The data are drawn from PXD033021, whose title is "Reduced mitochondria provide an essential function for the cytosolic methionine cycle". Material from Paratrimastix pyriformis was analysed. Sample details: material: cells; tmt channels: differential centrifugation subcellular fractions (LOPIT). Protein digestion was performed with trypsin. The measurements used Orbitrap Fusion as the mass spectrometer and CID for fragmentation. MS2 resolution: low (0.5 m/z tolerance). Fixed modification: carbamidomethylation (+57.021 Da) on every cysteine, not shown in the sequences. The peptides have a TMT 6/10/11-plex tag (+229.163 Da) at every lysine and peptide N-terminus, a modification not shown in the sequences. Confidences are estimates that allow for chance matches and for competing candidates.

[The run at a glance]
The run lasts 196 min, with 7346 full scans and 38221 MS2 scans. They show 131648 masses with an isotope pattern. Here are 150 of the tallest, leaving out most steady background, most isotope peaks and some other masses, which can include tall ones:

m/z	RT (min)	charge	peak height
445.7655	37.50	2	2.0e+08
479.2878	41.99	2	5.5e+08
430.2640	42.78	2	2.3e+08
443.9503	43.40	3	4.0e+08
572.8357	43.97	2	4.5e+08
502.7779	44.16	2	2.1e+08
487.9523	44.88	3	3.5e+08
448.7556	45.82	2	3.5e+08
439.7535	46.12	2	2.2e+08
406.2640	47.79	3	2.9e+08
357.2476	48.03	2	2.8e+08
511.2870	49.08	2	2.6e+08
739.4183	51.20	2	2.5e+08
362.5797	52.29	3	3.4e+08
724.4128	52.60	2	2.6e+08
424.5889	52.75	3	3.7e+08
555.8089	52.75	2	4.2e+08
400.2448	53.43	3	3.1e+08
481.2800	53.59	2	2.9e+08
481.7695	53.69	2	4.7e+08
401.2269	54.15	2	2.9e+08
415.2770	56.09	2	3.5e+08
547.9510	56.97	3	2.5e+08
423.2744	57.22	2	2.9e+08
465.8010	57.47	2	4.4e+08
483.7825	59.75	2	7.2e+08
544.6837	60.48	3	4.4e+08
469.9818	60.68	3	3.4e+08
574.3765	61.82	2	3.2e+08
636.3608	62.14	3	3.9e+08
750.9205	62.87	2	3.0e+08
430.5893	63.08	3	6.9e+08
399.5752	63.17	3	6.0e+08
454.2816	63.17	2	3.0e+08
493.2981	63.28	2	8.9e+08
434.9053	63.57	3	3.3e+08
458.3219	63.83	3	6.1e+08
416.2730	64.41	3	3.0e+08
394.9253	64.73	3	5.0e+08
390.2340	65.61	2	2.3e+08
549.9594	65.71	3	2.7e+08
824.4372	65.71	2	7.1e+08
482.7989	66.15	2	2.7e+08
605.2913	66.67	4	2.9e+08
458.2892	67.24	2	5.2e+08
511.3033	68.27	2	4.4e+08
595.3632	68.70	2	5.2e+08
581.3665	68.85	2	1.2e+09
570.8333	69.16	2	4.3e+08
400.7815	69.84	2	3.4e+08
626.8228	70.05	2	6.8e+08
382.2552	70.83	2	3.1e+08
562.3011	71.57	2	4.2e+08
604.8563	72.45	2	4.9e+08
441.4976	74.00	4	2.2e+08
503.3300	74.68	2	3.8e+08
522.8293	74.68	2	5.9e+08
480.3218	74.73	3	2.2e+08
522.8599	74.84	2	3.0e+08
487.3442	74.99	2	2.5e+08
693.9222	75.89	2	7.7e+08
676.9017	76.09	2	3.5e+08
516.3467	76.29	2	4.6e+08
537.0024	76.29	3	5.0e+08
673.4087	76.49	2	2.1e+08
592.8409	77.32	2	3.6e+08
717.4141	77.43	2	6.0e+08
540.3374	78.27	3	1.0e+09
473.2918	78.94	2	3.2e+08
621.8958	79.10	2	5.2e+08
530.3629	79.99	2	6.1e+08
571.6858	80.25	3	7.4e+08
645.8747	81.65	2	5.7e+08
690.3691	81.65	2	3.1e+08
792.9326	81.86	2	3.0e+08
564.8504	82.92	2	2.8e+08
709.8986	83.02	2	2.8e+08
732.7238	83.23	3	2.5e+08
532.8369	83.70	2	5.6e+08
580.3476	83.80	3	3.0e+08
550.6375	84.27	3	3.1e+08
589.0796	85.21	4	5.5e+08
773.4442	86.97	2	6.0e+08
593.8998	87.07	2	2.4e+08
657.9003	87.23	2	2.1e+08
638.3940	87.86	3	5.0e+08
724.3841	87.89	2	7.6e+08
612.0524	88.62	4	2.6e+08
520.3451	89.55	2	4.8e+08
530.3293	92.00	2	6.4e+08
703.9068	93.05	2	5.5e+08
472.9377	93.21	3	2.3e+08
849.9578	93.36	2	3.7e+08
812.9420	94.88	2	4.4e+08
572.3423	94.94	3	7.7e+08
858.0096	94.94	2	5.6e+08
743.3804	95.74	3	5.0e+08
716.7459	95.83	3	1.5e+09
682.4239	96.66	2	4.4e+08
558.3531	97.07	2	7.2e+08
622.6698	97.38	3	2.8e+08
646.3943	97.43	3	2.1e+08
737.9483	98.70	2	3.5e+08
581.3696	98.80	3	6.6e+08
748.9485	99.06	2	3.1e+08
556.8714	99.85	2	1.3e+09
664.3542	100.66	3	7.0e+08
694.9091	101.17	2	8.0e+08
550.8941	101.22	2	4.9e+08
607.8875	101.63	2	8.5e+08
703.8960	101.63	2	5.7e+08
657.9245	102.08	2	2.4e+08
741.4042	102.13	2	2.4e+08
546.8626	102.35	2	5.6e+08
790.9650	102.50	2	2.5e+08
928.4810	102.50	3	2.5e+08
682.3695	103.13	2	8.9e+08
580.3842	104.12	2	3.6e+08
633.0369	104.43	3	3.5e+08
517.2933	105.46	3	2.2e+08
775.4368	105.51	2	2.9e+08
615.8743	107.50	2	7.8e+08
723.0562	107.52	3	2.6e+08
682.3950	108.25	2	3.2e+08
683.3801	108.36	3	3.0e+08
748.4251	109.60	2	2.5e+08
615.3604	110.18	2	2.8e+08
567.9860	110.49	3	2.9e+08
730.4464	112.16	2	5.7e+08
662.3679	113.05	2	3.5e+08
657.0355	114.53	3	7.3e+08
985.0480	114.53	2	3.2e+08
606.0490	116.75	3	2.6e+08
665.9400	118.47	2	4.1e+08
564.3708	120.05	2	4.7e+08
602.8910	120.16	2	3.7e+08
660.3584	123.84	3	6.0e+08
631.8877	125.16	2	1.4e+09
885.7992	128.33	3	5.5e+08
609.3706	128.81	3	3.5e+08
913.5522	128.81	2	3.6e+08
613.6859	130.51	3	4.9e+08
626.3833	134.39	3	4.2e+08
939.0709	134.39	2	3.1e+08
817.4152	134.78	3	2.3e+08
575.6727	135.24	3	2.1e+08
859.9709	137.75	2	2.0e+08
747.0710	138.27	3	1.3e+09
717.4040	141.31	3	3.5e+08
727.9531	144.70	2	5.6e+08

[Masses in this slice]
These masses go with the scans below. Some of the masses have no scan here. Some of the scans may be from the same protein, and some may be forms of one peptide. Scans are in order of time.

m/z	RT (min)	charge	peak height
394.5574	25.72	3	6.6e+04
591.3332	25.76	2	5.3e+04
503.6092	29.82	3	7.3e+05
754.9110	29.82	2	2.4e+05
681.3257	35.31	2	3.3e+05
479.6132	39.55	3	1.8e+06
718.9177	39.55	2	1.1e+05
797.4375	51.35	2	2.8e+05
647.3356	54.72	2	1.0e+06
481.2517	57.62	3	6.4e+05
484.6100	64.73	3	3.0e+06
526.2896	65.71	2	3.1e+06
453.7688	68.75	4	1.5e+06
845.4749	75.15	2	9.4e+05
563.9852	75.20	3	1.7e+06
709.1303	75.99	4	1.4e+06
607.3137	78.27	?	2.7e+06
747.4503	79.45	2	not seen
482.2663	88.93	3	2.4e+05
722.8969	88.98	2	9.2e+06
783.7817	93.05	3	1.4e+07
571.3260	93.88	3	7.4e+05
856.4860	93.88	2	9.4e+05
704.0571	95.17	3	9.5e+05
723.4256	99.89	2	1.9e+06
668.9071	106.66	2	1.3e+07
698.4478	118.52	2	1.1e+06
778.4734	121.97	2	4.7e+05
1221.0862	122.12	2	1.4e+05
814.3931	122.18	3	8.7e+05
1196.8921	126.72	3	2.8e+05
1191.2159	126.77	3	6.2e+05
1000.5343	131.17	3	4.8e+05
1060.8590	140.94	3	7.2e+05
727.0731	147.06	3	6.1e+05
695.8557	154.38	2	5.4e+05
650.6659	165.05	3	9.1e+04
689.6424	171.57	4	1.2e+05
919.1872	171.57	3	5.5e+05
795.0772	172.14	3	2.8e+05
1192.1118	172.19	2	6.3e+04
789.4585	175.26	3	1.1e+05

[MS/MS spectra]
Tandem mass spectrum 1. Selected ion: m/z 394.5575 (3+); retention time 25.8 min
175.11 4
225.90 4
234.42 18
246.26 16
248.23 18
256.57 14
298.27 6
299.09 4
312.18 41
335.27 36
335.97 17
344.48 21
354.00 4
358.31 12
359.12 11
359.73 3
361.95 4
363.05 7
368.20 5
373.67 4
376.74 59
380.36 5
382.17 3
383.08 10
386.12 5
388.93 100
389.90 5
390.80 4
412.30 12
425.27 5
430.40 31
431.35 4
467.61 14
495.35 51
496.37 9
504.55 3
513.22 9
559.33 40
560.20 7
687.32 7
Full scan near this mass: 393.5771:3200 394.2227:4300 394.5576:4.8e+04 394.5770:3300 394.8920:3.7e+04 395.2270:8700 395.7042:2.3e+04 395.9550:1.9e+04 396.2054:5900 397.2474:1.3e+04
Best match: QHQEAIAR [99%]
From: Dynein heavy chain 1 (PAPYR_1981, A0ABQ8UXC6)
Peak annotations:
precursor-H2O³⁺	388.93
b4²⁺	376.74
b2	495.35
b3²⁺	312.18
y5	559.33
y6-H2O²⁺	335.27
y4	430.40
y6²⁺	344.48
b2²⁺	248.23
y2	246.26
b5²⁺	412.30
b1	358.31
b2 isotope	496.37
y6	687.32
y5 isotope	560.20
y1	175.11
y4 isotope	431.35
b7²⁺	504.55

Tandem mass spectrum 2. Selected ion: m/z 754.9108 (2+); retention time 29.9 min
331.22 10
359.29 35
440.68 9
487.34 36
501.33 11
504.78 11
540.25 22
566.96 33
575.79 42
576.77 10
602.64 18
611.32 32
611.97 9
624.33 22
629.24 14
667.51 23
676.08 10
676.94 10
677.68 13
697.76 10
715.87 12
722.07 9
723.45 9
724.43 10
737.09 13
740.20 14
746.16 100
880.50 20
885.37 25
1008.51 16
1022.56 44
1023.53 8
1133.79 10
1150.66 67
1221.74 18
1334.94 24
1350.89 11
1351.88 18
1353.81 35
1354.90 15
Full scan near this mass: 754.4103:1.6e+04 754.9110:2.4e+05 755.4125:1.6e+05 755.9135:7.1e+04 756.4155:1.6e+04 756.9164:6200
Best match: EQHQQQAAALR [99%]
From: Dynein heavy chain 1 (PAPYR_1981, A0ABQ8UXC6)
Peak annotations:
precursor-H2O²⁺	746.16
y10	1150.66
y9	1022.56
y10²⁺ or b8²⁺	575.79
b2	487.34
y3 or b1	359.29
b9²⁺	611.32
b3	624.33
b5	880.50
b9	1221.74
b6	1008.51
y5	501.33
b6²⁺	504.78
a1	331.22
a4	724.43
y9 isotope	1023.53

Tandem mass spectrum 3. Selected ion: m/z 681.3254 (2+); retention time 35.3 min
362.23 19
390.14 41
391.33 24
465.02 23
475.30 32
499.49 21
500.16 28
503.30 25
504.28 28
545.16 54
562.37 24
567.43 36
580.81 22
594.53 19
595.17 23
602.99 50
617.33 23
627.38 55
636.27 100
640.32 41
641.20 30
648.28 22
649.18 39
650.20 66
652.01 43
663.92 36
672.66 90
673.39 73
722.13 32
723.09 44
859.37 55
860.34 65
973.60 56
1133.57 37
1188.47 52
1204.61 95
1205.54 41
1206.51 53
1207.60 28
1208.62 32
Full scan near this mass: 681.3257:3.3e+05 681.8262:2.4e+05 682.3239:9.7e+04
Best match: CIHCGACVR [99%]
From: 4Fe-4S dicluster domain-containing protein (PAPYR_4505, A0ABQ8UKW8)
Peak annotations:
precursor-H2O²⁺	672.66
y7	859.37
b3	640.32
b1	390.14
y6	722.13
a2	475.30
b2	503.30
y5	562.37
b6²⁺	465.02
a1	362.23
b8²⁺	594.53

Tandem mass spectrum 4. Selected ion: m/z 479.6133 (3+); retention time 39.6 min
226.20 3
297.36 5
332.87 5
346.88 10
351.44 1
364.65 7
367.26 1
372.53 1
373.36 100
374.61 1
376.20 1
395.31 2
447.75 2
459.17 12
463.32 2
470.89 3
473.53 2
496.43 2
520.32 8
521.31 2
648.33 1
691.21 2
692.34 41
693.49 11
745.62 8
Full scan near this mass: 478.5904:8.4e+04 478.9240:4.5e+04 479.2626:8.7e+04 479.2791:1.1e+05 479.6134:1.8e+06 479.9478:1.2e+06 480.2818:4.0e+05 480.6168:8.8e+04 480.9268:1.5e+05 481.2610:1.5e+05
Best match: HEPVPQGSK [99%]
From: rRNA-processing protein FYV7 (PAPYR_10340, A0ABQ8UAB2)
Peak annotations:
y5²⁺	373.36
b4	692.34
b6²⁺	459.17
b4 isotope	693.49
b4²⁺	346.88
y5	745.62
y3	520.32
b3²⁺	297.36
b2	496.43
y2	463.32
y3 isotope	521.31

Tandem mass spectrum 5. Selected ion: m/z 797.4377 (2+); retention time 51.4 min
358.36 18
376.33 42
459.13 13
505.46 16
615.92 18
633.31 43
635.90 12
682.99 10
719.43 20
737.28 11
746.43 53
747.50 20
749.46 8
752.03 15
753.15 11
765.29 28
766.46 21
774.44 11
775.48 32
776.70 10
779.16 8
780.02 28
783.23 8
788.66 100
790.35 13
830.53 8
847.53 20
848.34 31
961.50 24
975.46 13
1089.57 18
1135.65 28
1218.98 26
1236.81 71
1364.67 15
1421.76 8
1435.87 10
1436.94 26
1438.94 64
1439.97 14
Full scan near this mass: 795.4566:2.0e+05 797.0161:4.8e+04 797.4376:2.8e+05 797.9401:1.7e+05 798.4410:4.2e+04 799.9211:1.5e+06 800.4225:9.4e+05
Best match: QTCQTIQEK [99%]
From: Dynein heavy chain 1 (PAPYR_1981, A0ABQ8UXC6)
Peak annotations:
precursor-H2O²⁺	788.66
y8	1236.81
y4	746.43
y3	633.31
y1	376.33
b5	848.34
y7	1135.65
b6	961.50
y5	847.53
a4	719.43
b1	358.36
b7	1089.57
y2	505.46
b2	459.13
y6	975.46

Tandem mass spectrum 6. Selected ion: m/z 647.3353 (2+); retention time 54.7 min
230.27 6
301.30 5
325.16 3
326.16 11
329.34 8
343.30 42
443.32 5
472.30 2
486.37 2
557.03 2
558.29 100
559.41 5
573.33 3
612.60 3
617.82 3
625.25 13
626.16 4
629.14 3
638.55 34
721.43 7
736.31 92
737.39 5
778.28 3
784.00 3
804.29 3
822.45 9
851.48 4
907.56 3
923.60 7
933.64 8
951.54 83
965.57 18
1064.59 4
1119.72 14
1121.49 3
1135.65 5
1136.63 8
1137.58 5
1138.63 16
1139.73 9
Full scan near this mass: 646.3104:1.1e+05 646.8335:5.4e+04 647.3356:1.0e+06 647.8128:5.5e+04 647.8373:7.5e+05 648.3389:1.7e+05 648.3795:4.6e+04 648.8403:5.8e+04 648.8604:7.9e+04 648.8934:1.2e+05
Best match: VNDYTEPAR [99%]
From: Dynein heavy chain 1 (PAPYR_1981, A0ABQ8UXC6)
Peak annotations:
b3	558.29
y6	736.31
b6	951.54
y3	343.30
precursor-H2O²⁺	638.55
y8	965.57
b8	1119.72
y3-NH3	326.16
b5	822.45
b6-H2O	933.64
b1	329.34
a6	923.60
b4	721.43
y6 isotope	737.39
b3 isotope	559.41
b2	443.32
a1	301.30
y7	851.48
y3-H2O	325.16
y5	573.33
y4	472.30

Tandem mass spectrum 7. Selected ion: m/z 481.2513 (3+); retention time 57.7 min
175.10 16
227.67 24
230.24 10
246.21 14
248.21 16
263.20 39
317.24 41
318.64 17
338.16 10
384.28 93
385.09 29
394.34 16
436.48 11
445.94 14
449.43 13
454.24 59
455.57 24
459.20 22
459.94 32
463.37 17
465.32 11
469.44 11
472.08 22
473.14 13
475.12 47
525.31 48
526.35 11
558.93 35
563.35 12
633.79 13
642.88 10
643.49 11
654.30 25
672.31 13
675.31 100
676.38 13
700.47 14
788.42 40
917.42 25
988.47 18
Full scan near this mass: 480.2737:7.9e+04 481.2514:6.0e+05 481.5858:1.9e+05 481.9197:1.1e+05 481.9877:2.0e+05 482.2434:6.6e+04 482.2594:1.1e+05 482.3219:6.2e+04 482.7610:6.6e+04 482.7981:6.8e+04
Best match: LCGDLEAHAAR [99%]
From: Uncharacterized protein (PAPYR_3471, A0ABQ8UMN1)
Peak annotations:
b4	675.31
y7²⁺	384.28
y4	454.24
y5	525.31
y3	317.24
b5	788.42
y5²⁺	263.20
b6	917.42
y6	654.30
y4²⁺	227.67
b6²⁺	459.20
b7	988.47
y6-H2O²⁺	318.64
y1	175.10
y2	246.21
b4 isotope	676.38
b8²⁺	563.35
y5 isotope	526.35
b4²⁺	338.16

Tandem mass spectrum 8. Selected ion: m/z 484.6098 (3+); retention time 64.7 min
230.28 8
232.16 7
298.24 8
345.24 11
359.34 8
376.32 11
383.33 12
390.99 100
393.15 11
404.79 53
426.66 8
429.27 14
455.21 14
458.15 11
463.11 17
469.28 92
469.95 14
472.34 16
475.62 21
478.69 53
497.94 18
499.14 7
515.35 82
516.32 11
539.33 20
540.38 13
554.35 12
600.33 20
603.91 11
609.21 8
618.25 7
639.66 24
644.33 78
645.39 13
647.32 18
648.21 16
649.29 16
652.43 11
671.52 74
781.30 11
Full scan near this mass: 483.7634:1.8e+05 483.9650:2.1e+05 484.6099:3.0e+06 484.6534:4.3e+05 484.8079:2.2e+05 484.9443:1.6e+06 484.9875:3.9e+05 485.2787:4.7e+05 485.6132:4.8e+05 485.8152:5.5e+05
Best match: ELQAHEGLLGR [99%]
From: Dynein heavy chain 1 (PAPYR_1981, A0ABQ8UXC6)
Peak annotations:
y7²⁺	390.99
b6²⁺	469.28
y5	515.35
y6	644.33
b4	671.52
precursor-H2O³⁺	478.69
b5²⁺	404.79
b10²⁺	639.66
b3	600.33
b7²⁺	497.94
b2	472.34
y6 isotope	645.39
b8²⁺	554.35
y3	345.24
y7	781.30
y5 isotope	516.32
b1 or y10-H2O³⁺	359.34
y8²⁺	426.66
y2	232.16

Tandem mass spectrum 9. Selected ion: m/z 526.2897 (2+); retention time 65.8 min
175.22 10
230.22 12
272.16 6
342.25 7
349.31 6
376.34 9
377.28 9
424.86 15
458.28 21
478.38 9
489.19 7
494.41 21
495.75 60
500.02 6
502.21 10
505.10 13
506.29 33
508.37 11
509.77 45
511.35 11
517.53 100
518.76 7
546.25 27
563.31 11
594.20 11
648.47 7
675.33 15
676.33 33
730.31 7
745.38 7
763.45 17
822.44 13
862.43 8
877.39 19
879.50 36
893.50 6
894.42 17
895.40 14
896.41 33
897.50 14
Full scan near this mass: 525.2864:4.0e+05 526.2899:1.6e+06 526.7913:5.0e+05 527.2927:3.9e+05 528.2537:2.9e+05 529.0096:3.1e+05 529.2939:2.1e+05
Best match: FEGLSNR [99%]
From: Dynein heavy chain 1 (PAPYR_1981, A0ABQ8UXC6)
Peak annotations:
precursor-H2O²⁺	517.53
b4	676.33
b2	506.29
y5	546.25
b6	877.39
b5	763.45
y6	675.33
b3	563.31
y1	175.22
a2	478.38
b1	377.28
y3	376.34
b5-H2O	745.38
a4	648.47
y4	489.19
y2-NH3	272.16
a1	349.31

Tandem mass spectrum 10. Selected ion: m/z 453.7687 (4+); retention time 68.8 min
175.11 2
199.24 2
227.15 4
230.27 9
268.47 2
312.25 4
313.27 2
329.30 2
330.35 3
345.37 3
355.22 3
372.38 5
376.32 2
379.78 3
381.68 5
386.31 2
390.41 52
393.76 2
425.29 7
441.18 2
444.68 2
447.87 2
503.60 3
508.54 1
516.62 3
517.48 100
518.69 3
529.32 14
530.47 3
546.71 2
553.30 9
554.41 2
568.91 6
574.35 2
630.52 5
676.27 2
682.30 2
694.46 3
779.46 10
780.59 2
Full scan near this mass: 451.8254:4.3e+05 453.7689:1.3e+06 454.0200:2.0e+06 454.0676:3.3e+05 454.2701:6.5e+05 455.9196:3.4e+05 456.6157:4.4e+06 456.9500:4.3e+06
Best match: VEAFKPEQLHR [99%]
From: Dynein heavy chain 1 (PAPYR_1981, A0ABQ8UXC6)
Peak annotations:
b5²⁺	517.48
y6²⁺	390.41
b3	529.32
y6	779.46
y4	553.30
y3	425.29
y7²⁺	568.91
b7²⁺	630.52
y2	312.25
b8²⁺	694.46
b3 isotope	530.47
y5	682.30
y6 isotope	780.59
y4 isotope	554.41
b1	329.30

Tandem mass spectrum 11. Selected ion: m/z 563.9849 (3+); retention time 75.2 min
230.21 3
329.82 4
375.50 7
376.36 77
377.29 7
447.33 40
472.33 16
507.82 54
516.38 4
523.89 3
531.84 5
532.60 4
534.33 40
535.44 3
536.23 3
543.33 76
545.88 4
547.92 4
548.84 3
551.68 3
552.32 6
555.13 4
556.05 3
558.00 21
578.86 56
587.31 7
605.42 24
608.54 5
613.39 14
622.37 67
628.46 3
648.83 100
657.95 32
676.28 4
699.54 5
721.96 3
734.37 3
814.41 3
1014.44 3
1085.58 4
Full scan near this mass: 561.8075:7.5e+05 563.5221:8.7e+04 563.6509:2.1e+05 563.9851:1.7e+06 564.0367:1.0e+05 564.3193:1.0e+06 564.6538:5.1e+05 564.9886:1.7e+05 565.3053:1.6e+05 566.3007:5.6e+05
Best match: EVVAADEAAASAK [99%]
From: Dynein heavy chain 1 (PAPYR_1981, A0ABQ8UXC6)
Peak annotations:
b12-H2O²⁺	648.83
y1	376.36
b9²⁺	543.33
b11²⁺	622.37
b10²⁺	578.86
b8²⁺	507.82
y3	534.33
y2	447.33
b12²⁺	657.95
y4	605.42
precursor-H2O³⁺	558.00
b7²⁺	472.33
b11-H2O²⁺	613.39
y1 isotope	377.29
y4-H2O	587.31
y9²⁺	531.84
b5	699.54
y5	676.28
b9	1085.58
y3-H2O	516.38
b8	1014.44
b4	628.46
b6	814.41
y3 isotope	535.44

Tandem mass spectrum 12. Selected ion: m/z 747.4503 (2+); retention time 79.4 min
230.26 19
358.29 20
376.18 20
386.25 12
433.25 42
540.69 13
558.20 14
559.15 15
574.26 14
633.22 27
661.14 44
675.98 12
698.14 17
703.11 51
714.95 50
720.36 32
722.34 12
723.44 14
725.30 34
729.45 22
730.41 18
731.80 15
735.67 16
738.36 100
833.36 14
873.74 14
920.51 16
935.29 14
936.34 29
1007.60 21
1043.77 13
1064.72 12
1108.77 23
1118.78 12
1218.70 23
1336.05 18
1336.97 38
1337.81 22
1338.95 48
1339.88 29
Best match: GVTSSLSTVGK [99%]
From: Dynein heavy chain 1 (PAPYR_1981, A0ABQ8UXC6)
Peak annotations:
precursor-H2O²⁺	738.36
b5	661.14
y2	433.25
y5	720.36
y4	633.22
y9	1108.77
y8	1007.60
a2 or y1-H2O	358.29
y1	376.18
y7	920.51
b4	574.26
y6	833.36
b2	386.25
b10	1118.78

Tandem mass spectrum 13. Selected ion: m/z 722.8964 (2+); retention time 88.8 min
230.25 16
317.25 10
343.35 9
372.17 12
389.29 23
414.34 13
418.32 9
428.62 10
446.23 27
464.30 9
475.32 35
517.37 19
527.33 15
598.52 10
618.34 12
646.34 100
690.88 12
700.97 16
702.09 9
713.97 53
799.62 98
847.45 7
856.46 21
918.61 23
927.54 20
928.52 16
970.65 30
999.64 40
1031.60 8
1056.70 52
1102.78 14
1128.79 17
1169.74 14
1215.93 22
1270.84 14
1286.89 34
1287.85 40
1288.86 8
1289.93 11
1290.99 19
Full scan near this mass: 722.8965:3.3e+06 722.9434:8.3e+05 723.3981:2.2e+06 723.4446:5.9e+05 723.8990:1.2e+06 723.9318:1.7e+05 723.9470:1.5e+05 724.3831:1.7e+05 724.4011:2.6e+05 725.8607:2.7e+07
Best match: SEAEPLAELTR [99%]
From: 4Fe-4S dicluster domain-containing protein (PAPYR_4505, A0ABQ8UKW8)
Peak annotations:
b4	646.34
y7	799.62
precursor-H2O²⁺	713.97
b8	1056.70
y9	999.64
b2	446.23
y3	389.29
b6	856.46
b7	927.54
b3	517.37
y10	1128.79
b9	1169.74
b10	1270.84
a4	618.34
b1	317.25
a2	418.32

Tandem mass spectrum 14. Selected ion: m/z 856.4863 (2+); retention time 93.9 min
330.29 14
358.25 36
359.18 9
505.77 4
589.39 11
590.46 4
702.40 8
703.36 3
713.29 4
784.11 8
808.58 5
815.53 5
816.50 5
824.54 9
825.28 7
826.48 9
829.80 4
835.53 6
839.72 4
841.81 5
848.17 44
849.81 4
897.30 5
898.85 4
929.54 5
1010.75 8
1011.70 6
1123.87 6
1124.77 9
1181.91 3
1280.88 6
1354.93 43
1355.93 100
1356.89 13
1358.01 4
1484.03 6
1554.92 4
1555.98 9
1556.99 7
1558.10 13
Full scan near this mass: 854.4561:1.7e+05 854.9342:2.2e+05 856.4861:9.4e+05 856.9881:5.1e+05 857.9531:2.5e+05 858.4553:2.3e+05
Best match: QPSGNALLLGVGGSGR [90%]
From: Dynein heavy chain 1 (PAPYR_1981, A0ABQ8UXC6)
Peak annotations:
y15	1354.93
b1	358.25
a1	330.29
y7	589.39
b1 isotope	359.18
b8	1010.75
y8	702.40
b8 isotope	1011.70
b9	1123.87
y9	815.53
b5	713.29
y7 isotope	590.46
y8 isotope	703.36

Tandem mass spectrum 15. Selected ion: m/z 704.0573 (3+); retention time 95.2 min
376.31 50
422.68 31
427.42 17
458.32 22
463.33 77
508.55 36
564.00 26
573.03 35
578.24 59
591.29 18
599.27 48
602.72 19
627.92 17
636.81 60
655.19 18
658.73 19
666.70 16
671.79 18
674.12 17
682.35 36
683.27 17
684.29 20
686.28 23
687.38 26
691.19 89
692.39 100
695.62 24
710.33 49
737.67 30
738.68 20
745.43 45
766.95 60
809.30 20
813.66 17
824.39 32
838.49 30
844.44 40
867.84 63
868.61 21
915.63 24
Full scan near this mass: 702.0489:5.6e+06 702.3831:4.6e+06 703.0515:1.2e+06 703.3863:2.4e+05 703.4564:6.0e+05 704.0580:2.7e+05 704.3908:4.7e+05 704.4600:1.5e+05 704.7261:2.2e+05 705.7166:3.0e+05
Best match: SAQTGAVATQQFLDSK [99%]
From: Dynein heavy chain 1 (PAPYR_1981, A0ABQ8UXC6)
Peak annotations:
y2	463.33
b15²⁺	867.84
b11²⁺	636.81
b13²⁺	766.95
y3	578.24
y1	376.31
b12²⁺	710.33
b6	745.43
b7	844.44
b10²⁺	573.03
b14²⁺	824.39
y5	838.49
b10-H2O²⁺	564.00
b8	915.63
b8²⁺	458.32
b11-H2O²⁺	627.92

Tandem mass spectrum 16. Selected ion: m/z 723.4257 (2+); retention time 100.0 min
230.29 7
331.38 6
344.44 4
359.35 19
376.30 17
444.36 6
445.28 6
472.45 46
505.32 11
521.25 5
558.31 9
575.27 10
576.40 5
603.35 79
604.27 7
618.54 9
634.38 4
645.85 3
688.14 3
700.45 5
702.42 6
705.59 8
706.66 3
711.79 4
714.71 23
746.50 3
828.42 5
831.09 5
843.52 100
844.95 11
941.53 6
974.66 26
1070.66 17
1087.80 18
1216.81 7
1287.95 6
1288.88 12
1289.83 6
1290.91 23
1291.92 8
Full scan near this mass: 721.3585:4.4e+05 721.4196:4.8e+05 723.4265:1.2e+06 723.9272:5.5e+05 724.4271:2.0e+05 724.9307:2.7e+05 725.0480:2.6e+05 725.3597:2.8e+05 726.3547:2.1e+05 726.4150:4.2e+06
Best match: ELMPQLEK [99%]
From: Dynein heavy chain 1 (PAPYR_1981, A0ABQ8UXC6)
Peak annotations:
y5	843.52
b3	603.35
b2	472.45
y6	974.66
precursor-H2O²⁺	714.71
b1	359.35
y7	1087.80
b7	1070.66
y1	376.30
y2	505.32
a3	575.27
y3	618.54
b3 isotope	604.27
a2	444.36
b6	941.53
a1	331.38
b5	828.42
b4	700.45
y4	746.50

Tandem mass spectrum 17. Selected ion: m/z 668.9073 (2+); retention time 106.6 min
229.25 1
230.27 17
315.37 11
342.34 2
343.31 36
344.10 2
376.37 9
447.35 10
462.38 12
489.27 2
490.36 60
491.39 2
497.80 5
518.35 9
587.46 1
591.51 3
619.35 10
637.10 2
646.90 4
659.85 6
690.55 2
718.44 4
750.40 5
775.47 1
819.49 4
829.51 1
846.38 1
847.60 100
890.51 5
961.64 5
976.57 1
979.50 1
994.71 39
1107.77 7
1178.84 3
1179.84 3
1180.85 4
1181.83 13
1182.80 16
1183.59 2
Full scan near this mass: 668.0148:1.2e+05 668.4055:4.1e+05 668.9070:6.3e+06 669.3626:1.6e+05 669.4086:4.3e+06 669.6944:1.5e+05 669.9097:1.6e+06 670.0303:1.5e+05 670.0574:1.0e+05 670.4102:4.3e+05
Best match: LM[+15.9949]PNLFK [90%]
From: Dynein heavy chain 1 (PAPYR_1981, A0ABQ8UXC6)
Peak annotations:
y5	847.60
b2	490.36
y6	994.71
b1	343.31
a2	462.38
a1	315.37
y3-NH3	619.35
y1	376.37
precursor-H2O²⁺	659.85
b6	961.64
y4	750.40
y6²⁺	497.80
b2 isotope	491.39

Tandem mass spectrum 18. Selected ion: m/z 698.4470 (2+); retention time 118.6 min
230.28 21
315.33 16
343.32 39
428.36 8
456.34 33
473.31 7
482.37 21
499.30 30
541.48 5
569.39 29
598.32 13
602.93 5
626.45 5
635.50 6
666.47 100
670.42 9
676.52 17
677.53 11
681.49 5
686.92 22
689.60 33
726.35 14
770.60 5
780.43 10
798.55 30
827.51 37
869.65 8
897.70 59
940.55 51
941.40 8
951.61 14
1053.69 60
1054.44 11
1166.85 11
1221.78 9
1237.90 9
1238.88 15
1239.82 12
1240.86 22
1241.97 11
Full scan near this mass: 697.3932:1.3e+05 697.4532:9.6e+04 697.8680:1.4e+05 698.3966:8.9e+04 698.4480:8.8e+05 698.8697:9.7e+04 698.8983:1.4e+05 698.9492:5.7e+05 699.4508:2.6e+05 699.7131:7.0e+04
Best match: LILTQVPNLR [99%]
From: Dynein heavy chain 1 (PAPYR_1981, A0ABQ8UXC6)
Peak annotations:
y9	1053.69
b6	897.70
y8	940.55
b1	343.32
y7	827.51
b2	456.34
precursor-H2O²⁺	689.60
y4	499.30
b5	798.55
b3	569.39
y4-NH3	482.37
a1	315.33
y6	726.35
y5	598.32
b5-H2O	780.43
b4	670.42
b9	1221.78
a2	428.36
y8 isotope	941.40
a6	869.65
a3	541.48
a5	770.60

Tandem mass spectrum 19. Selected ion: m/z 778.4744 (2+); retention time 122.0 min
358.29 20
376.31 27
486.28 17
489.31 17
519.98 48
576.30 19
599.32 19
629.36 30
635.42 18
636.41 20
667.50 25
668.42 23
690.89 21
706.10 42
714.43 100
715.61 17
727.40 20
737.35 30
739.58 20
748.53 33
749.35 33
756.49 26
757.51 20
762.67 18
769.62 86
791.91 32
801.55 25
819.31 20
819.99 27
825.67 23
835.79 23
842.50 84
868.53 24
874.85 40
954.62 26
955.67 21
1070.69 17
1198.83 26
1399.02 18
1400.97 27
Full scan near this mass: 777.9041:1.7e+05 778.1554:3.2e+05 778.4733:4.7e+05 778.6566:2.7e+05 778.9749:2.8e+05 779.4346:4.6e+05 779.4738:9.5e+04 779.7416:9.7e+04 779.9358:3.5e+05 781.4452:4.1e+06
Best match: QQLQDLTLLVR [99%]
From: Dynein heavy chain 1 (PAPYR_1981, A0ABQ8UXC6)
Peak annotations:
y6	714.43
precursor-H2O²⁺	769.62
b5	842.50
y10	1198.83
b4	727.40
b1	358.29
b3	599.32
b2	486.28
y6 isotope	715.61
y9	1070.69

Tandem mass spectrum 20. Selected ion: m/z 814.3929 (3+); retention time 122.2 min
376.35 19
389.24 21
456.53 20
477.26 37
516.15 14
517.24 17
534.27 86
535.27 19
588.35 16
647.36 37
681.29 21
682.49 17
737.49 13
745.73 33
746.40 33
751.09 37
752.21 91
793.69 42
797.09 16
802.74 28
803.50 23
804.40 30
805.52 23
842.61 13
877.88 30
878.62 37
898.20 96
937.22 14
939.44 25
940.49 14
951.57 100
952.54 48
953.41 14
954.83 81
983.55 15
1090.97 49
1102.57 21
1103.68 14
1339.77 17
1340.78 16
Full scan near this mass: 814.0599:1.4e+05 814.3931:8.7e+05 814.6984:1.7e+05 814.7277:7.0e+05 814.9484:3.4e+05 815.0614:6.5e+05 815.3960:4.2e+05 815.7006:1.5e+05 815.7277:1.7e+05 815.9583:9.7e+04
Best match: MVQTDFPYQYEYLGNTSR [90%]
From: Dynein heavy chain 1 (PAPYR_1981, A0ABQ8UXC6)
Peak annotations:
b6	951.57
b12²⁺	898.20
b10²⁺	752.21
y5	534.27
b13²⁺	954.83
b16²⁺	1090.97
b6 isotope	952.54
y4	477.26
y6	647.36
y12²⁺	745.73
b5	804.40
y8	939.44
y9	1102.57
y5 isotope	535.27
b9	1339.77
y5-NH3	517.24
b9 isotope	1340.78
b3	588.35
y8 isotope	940.49
y9 isotope	1103.68

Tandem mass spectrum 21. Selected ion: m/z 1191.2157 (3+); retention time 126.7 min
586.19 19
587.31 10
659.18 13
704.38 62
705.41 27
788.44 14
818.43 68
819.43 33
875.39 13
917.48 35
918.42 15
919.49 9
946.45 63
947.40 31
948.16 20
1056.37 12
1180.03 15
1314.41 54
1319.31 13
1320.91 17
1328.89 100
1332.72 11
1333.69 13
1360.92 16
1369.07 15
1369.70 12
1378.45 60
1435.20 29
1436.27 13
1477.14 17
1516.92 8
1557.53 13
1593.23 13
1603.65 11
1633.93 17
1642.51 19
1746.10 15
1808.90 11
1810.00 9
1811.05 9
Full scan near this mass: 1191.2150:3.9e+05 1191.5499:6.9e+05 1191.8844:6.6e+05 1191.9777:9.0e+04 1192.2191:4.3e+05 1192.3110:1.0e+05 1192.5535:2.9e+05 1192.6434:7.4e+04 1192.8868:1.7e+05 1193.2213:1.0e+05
Best match: TSGPSESAPSTENEGFMATESDNVVNPFAVDR [90%]
From: DUF7886 domain-containing protein (PAPYR_1788, A0ABQ8URA0)
Peak annotations:
y7	818.43
b8	946.45
y6	704.38
y8	917.48
y7 isotope	819.43
b8 isotope	947.40
y6 isotope	705.41
y15	1633.93
b25-H2O²⁺ or b25-NH3²⁺	1369.07
y8 isotope	918.42
b6	788.44
b24-H2O²⁺	1319.31
b7	875.39
b19²⁺	1056.37
b14	1603.65
y12	1332.72

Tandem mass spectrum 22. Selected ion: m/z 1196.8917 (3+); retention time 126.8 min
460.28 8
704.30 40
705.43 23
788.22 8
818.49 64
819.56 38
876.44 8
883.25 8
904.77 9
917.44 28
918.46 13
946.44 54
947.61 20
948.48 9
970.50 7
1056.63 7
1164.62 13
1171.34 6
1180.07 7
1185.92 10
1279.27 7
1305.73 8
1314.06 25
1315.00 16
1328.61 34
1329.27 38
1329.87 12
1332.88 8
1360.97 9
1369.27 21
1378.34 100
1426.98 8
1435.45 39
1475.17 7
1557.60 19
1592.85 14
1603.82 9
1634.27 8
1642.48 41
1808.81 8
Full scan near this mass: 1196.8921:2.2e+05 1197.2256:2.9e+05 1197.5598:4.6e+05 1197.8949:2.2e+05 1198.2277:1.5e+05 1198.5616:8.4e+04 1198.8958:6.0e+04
Best match: TSGPSESAPSTENEGFM[+15.9949]ATESDNVVNPFAVDR at M+1 [75%]; or TSGPSESAPSTEN[+0.9840]EGFM[+15.9949]ATESDNVVNPFAVDR [10%]
From: DUF7886 domain-containing protein (PAPYR_1788, A0ABQ8URA0)
Peak annotations (first sequence):
y7	818.49
b8	946.44
y6	704.30
y7 isotope	819.56
y8	917.44
y6 isotope	705.43
b8 isotope	947.61
y29²⁺	1557.60
y8 isotope	918.46
b16²⁺	904.77
b14	1603.82
y12	1332.88
b6	788.22
y4	460.28

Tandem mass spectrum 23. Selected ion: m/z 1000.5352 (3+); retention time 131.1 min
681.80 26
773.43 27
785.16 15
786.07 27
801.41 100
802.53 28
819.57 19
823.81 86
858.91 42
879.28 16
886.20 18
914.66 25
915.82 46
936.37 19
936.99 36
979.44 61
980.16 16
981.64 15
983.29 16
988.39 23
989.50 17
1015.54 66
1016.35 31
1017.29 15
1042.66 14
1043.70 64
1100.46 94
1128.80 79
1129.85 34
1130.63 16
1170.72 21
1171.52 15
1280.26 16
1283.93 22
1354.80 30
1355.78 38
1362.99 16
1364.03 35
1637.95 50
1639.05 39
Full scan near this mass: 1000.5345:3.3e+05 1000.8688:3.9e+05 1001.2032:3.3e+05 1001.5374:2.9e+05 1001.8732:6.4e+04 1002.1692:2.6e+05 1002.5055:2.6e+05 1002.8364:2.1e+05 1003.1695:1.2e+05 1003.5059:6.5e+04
Best match: LEATELELPHPADALQQIPTEAEVR [99%]
From: Dynein heavy chain 1 (PAPYR_1981, A0ABQ8UXC6)
Peak annotations:
y7	801.41
b18²⁺	1100.46
b13²⁺	823.81
b8	1128.80
b7	1015.54
b17²⁺	1043.70
b16²⁺	979.44
y15	1637.95
b15²⁺	915.82
b14²⁺	858.91
y15 isotope	1639.05
b23²⁺	1364.03
b8 isotope	1129.85
b7 isotope	1016.35
y12	1354.80
y7 isotope	802.53
b5	773.43
y8	914.66
y11	1283.93
y10	1170.72
y17²⁺	936.37
y15²⁺	819.57
y16-H2O²⁺	879.28
b10	1362.99
y10 isotope	1171.52
y9	1042.66

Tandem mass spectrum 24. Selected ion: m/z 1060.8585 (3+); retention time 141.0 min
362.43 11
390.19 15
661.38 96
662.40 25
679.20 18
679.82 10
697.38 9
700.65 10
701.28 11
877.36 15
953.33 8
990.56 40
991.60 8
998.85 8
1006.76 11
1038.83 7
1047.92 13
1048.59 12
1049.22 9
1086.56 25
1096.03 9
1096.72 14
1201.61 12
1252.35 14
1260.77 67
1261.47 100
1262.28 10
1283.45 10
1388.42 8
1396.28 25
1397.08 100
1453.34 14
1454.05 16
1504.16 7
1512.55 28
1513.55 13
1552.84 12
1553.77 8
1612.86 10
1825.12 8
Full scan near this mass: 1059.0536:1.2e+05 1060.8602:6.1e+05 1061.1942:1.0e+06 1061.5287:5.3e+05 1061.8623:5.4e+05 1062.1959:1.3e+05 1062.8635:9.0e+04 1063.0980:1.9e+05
Best match: CPENFIPLQAIVPDRDYFDAGQETR [99%]
From: 4Fe-4S dicluster domain-containing protein (PAPYR_4505, A0ABQ8UKW8)
Peak annotations:
y6	661.38
b19²⁺	1260.77
b6 or b15²⁺	990.56
y24²⁺	1396.28
y9	1086.56
y6 isotope	662.40
b1	390.19
b5	877.36
b23²⁺	1453.34
y18²⁺ or b16²⁺	1047.92
y10	1201.61
b10²⁺	700.65
y22²⁺	1283.45
y19²⁺	1096.03
b24²⁺	1504.16

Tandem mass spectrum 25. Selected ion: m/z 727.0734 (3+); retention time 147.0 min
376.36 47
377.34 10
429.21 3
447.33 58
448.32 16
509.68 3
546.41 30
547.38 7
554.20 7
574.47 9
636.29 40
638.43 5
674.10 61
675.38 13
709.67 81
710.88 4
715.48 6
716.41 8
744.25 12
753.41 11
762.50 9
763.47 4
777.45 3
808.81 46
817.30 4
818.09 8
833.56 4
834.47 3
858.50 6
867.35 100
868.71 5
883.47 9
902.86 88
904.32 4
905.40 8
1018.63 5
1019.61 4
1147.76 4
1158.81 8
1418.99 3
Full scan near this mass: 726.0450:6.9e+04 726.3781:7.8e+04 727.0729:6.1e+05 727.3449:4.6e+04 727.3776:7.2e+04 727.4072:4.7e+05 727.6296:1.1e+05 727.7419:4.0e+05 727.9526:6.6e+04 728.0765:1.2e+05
Best match: FTDLAQIEQAASEVAK [99%]
From: Dynein heavy chain 1 (PAPYR_1981, A0ABQ8UXC6)
Peak annotations:
b14²⁺	867.35
b15²⁺	902.86
b11²⁺	709.67
b10²⁺	674.10
y2	447.33
y1	376.36
b13-H2O²⁺	808.81
y3	546.41
y2 isotope	448.32
y4	675.38
b8²⁺	574.47
y5	762.50
b6	905.40
y3 isotope	547.38
b7	1018.63
y5 isotope	763.47
y6	833.56
b8	1147.76
b13²⁺	817.30
b5	777.45
y6 isotope	834.47
y2-H2O	429.21

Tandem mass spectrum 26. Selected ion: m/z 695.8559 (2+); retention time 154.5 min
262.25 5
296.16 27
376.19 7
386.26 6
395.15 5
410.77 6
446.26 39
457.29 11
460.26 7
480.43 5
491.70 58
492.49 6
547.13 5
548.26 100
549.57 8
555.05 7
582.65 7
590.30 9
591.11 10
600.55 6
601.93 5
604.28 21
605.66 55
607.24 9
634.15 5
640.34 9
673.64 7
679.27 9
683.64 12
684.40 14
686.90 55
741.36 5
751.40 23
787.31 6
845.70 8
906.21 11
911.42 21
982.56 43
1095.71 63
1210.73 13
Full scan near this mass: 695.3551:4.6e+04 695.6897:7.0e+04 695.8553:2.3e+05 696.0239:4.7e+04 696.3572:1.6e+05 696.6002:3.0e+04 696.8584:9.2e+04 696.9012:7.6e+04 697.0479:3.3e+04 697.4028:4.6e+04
Best match: GVAFFCALNY [99%]
From: Dynein heavy chain 1 (PAPYR_1981, A0ABQ8UXC6)
Peak annotations:
b8	1095.71
precursor-H2O²⁺	686.90
b7	982.56
y2	296.16
b5	751.40
b4	604.28
b6	911.42
b3	457.29
y5	640.34
y6	787.31
b2	386.26
y4	480.43

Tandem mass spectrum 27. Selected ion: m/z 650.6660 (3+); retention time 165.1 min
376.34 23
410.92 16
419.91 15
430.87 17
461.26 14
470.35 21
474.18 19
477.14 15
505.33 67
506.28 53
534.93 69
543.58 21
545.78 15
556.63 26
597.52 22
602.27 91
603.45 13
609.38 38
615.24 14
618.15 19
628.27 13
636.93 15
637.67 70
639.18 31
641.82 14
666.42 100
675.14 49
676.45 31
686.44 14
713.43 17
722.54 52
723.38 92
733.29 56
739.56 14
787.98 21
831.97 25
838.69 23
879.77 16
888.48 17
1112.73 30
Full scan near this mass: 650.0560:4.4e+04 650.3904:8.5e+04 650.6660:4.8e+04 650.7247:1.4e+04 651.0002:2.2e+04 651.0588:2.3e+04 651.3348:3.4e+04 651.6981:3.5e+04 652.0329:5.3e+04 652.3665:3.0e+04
Best match: FFNTVTFMMQDALR [99%]
From: Dynein heavy chain 1 (PAPYR_1981, A0ABQ8UXC6)
Peak annotations:
y5	602.27
b7-H2O²⁺	534.93
y6	733.29
b9²⁺	675.14
b8²⁺	609.38
y9²⁺	556.63
b12²⁺	831.97
b6²⁺	470.35
y4	474.18
b13²⁺	888.48
y5 isotope	603.45

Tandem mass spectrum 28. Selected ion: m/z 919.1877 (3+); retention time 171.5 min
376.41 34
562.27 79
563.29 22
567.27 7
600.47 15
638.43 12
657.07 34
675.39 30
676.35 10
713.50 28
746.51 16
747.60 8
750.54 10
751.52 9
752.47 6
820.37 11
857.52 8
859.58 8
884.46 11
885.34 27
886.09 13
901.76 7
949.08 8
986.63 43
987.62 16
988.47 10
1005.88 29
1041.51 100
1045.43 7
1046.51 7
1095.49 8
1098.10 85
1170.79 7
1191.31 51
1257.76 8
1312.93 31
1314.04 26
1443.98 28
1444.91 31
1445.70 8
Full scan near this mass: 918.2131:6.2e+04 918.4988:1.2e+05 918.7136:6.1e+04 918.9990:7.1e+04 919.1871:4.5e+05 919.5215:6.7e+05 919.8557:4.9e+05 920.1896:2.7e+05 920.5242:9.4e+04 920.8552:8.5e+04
Best match: LSAVLGSEPSSWPQVELALWK [99%]
From: 4Fe-4S dicluster domain-containing protein (PAPYR_4505, A0ABQ8UKW8)
Peak annotations:
b18²⁺	1041.51
b19²⁺	1098.10
y2	562.27
b8	986.63
y1	376.41
y9²⁺	657.07
b12 isotope	1444.91
y9	1312.93
y3	675.39
b17²⁺	1005.88
b12	1443.98
b5	713.50
y13²⁺	885.34
y9 isotope	1314.04
y2 isotope	563.29
b8 isotope	987.62
y4	746.51
b4	600.47
b15²⁺	884.46
y3 isotope	676.35
b16²⁺	949.08
b7	857.52
y4 isotope	747.60
y5	859.58
b11	1257.76
b10	1170.79

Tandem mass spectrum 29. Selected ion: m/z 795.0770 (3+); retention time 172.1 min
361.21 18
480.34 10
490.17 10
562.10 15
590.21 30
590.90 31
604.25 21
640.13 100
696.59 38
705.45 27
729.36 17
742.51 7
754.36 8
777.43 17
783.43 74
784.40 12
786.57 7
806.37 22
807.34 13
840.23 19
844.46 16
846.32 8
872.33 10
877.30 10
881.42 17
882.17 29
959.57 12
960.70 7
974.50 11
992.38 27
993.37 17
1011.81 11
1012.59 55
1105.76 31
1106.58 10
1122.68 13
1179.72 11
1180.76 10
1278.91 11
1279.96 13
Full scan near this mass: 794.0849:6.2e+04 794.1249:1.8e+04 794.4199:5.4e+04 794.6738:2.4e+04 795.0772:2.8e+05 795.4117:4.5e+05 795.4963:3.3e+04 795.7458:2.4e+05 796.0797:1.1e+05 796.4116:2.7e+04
Best match: SIGPFDLYGVLDATTNEWR [99%]
From: Dynein heavy chain 1 (PAPYR_1981, A0ABQ8UXC6)
Peak annotations:
b10²⁺	640.13
b11²⁺	696.59
b9²⁺	590.21
y8	992.38
y5	705.45
y6	806.37
y4	604.25
b14²⁺	840.23
y2	361.21
y8 isotope	993.37
b15-H2O²⁺	881.42
b8	1122.68
y6 isotope	807.34
b7	959.57
b9	1179.72
b10	1278.91
y8-H2O	974.50
y7	877.30
b7²⁺	480.34
y3	490.17
b9 isotope	1180.76
b6	846.32
b12²⁺	754.36
b7 isotope	960.70

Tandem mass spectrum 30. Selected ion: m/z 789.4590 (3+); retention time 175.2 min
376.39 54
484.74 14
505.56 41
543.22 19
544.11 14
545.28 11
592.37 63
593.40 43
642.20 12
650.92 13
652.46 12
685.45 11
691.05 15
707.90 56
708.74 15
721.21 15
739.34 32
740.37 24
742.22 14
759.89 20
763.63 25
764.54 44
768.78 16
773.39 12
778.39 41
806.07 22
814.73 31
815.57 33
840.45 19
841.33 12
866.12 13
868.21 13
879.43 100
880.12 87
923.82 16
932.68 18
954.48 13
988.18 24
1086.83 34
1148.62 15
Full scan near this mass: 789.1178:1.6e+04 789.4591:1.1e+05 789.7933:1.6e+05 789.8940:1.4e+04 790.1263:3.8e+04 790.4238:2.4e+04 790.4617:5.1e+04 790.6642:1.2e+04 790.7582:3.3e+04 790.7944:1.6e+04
Best match: LLNDTSLVSQLLTFSEK [90%]
From: Dynein heavy chain 1 (PAPYR_1981, A0ABQ8UXC6)
Peak annotations:
y3	592.37
b11²⁺	707.90
y1	376.39
y2	505.56
y4	739.34
b13²⁺	814.73
b8²⁺	543.22
y5	840.45
y10²⁺	691.05
b10²⁺	650.92
y5 isotope	841.33
b4	685.45

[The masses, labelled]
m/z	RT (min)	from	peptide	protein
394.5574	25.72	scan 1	QHQEAIAR	Dynein heavy chain 1 (A0ABQ8UXC6)
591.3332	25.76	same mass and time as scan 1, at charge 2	QHQEAIAR	Dynein heavy chain 1 (A0ABQ8UXC6)
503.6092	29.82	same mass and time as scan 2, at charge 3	EQHQQQAAALR	Dynein heavy chain 1 (A0ABQ8UXC6)
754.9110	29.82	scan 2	EQHQQQAAALR	Dynein heavy chain 1 (A0ABQ8UXC6)
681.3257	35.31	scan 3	CIHCGACVR	4Fe-4S dicluster domain-containing protein (A0ABQ8UKW8)
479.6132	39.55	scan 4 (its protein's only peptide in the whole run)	HEPVPQGSK	rRNA-processing protein FYV7 (A0ABQ8UAB2) (rests on one peptide)
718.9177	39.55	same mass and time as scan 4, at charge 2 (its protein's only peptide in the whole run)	HEPVPQGSK	rRNA-processing protein FYV7 (A0ABQ8UAB2) (rests on one peptide)
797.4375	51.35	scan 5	QTCQTIQEK	Dynein heavy chain 1 (A0ABQ8UXC6)
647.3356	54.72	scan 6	VNDYTEPAR	Dynein heavy chain 1 (A0ABQ8UXC6)
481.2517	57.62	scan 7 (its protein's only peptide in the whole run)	LCGDLEAHAAR	Uncharacterized protein (A0ABQ8UMN1) (rests on one peptide)
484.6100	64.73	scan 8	ELQAHEGLLGR	Dynein heavy chain 1 (A0ABQ8UXC6)
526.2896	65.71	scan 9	FEGLSNR	Dynein heavy chain 1 (A0ABQ8UXC6)
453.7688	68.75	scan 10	VEAFKPEQLHR	Dynein heavy chain 1 (A0ABQ8UXC6)
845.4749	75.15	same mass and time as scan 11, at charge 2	EVVAADEAAASAK	Dynein heavy chain 1 (A0ABQ8UXC6)
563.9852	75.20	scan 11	EVVAADEAAASAK	Dynein heavy chain 1 (A0ABQ8UXC6)
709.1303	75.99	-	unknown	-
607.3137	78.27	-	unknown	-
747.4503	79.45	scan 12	GVTSSLSTVGK	Dynein heavy chain 1 (A0ABQ8UXC6)
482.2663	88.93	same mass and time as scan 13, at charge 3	SEAEPLAELTR	4Fe-4S dicluster domain-containing protein (A0ABQ8UKW8)
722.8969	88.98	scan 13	SEAEPLAELTR	4Fe-4S dicluster domain-containing protein (A0ABQ8UKW8)
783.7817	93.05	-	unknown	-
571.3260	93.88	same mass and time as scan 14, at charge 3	QPSGNALLLGVGGSGR	Dynein heavy chain 1 (A0ABQ8UXC6)
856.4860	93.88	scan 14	QPSGNALLLGVGGSGR	Dynein heavy chain 1 (A0ABQ8UXC6)
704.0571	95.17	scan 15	SAQTGAVATQQFLDSK	Dynein heavy chain 1 (A0ABQ8UXC6)
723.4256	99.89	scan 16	ELMPQLEK	Dynein heavy chain 1 (A0ABQ8UXC6)
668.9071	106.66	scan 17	LM[+15.9949]PNLFK	Dynein heavy chain 1 (A0ABQ8UXC6)
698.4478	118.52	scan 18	LILTQVPNLR	Dynein heavy chain 1 (A0ABQ8UXC6)
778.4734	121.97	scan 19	QQLQDLTLLVR	Dynein heavy chain 1 (A0ABQ8UXC6)
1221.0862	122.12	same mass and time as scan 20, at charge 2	MVQTDFPYQYEYLGNTSR	Dynein heavy chain 1 (A0ABQ8UXC6)
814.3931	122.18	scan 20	MVQTDFPYQYEYLGNTSR	Dynein heavy chain 1 (A0ABQ8UXC6)
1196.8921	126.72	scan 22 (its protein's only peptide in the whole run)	TSGPSESAPSTENEGFM[+15.9949]ATESDNVVNPFAVDR at M+1 (uncertain)	DUF7886 domain-containing protein (A0ABQ8URA0) (rests on one peptide)
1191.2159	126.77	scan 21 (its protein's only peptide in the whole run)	TSGPSESAPSTENEGFMATESDNVVNPFAVDR	DUF7886 domain-containing protein (A0ABQ8URA0) (rests on one peptide)
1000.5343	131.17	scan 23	LEATELELPHPADALQQIPTEAEVR	Dynein heavy chain 1 (A0ABQ8UXC6)
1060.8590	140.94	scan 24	CPENFIPLQAIVPDRDYFDAGQETR	4Fe-4S dicluster domain-containing protein (A0ABQ8UKW8)
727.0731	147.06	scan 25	FTDLAQIEQAASEVAK	Dynein heavy chain 1 (A0ABQ8UXC6)
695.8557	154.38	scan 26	GVAFFCALNY	Dynein heavy chain 1 (A0ABQ8UXC6)
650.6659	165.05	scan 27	FFNTVTFMMQDALR	Dynein heavy chain 1 (A0ABQ8UXC6)
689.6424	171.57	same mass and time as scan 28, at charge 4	LSAVLGSEPSSWPQVELALWK	4Fe-4S dicluster domain-containing protein (A0ABQ8UKW8)
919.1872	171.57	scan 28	LSAVLGSEPSSWPQVELALWK	4Fe-4S dicluster domain-containing protein (A0ABQ8UKW8)
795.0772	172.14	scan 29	SIGPFDLYGVLDATTNEWR	Dynein heavy chain 1 (A0ABQ8UXC6)
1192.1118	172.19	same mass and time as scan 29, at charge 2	SIGPFDLYGVLDATTNEWR	Dynein heavy chain 1 (A0ABQ8UXC6)
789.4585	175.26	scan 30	LLNDTSLVSQLLTFSEK	Dynein heavy chain 1 (A0ABQ8UXC6)

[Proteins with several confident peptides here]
- Scans 1, 2, 5, 6, 8, 9, 10, 11, 12, 14, 15, 16, 17, 18, 19, 20, 23, 25, 26, 27, 29 and 30: 22 peptides of Dynein heavy chain 1 (PAPYR_1981, A0ABQ8UXC6). These scans cover residues 517-527, 548-561, 626-636, 691-697, 881-887, 1000-1015, 1029-1039, 1175-1182, 1589-1599, 1657-1674, 2049-2067, 2290-2299, 2399-2414, 2714-2729, 2902-2926, 3010-3017, 3041-3053, 3130-3138, 3140-3156, 3932-3942, 4175-4183 and 4438-4447 of its 4447 residues.
- Scans 3, 13, 24 and 28: 4 peptides of 4Fe-4S dicluster domain-containing protein (PAPYR_4505, A0ABQ8UKW8). These scans cover residues 61-71, 147-171, 179-199 and 227-235 of its 342 residues.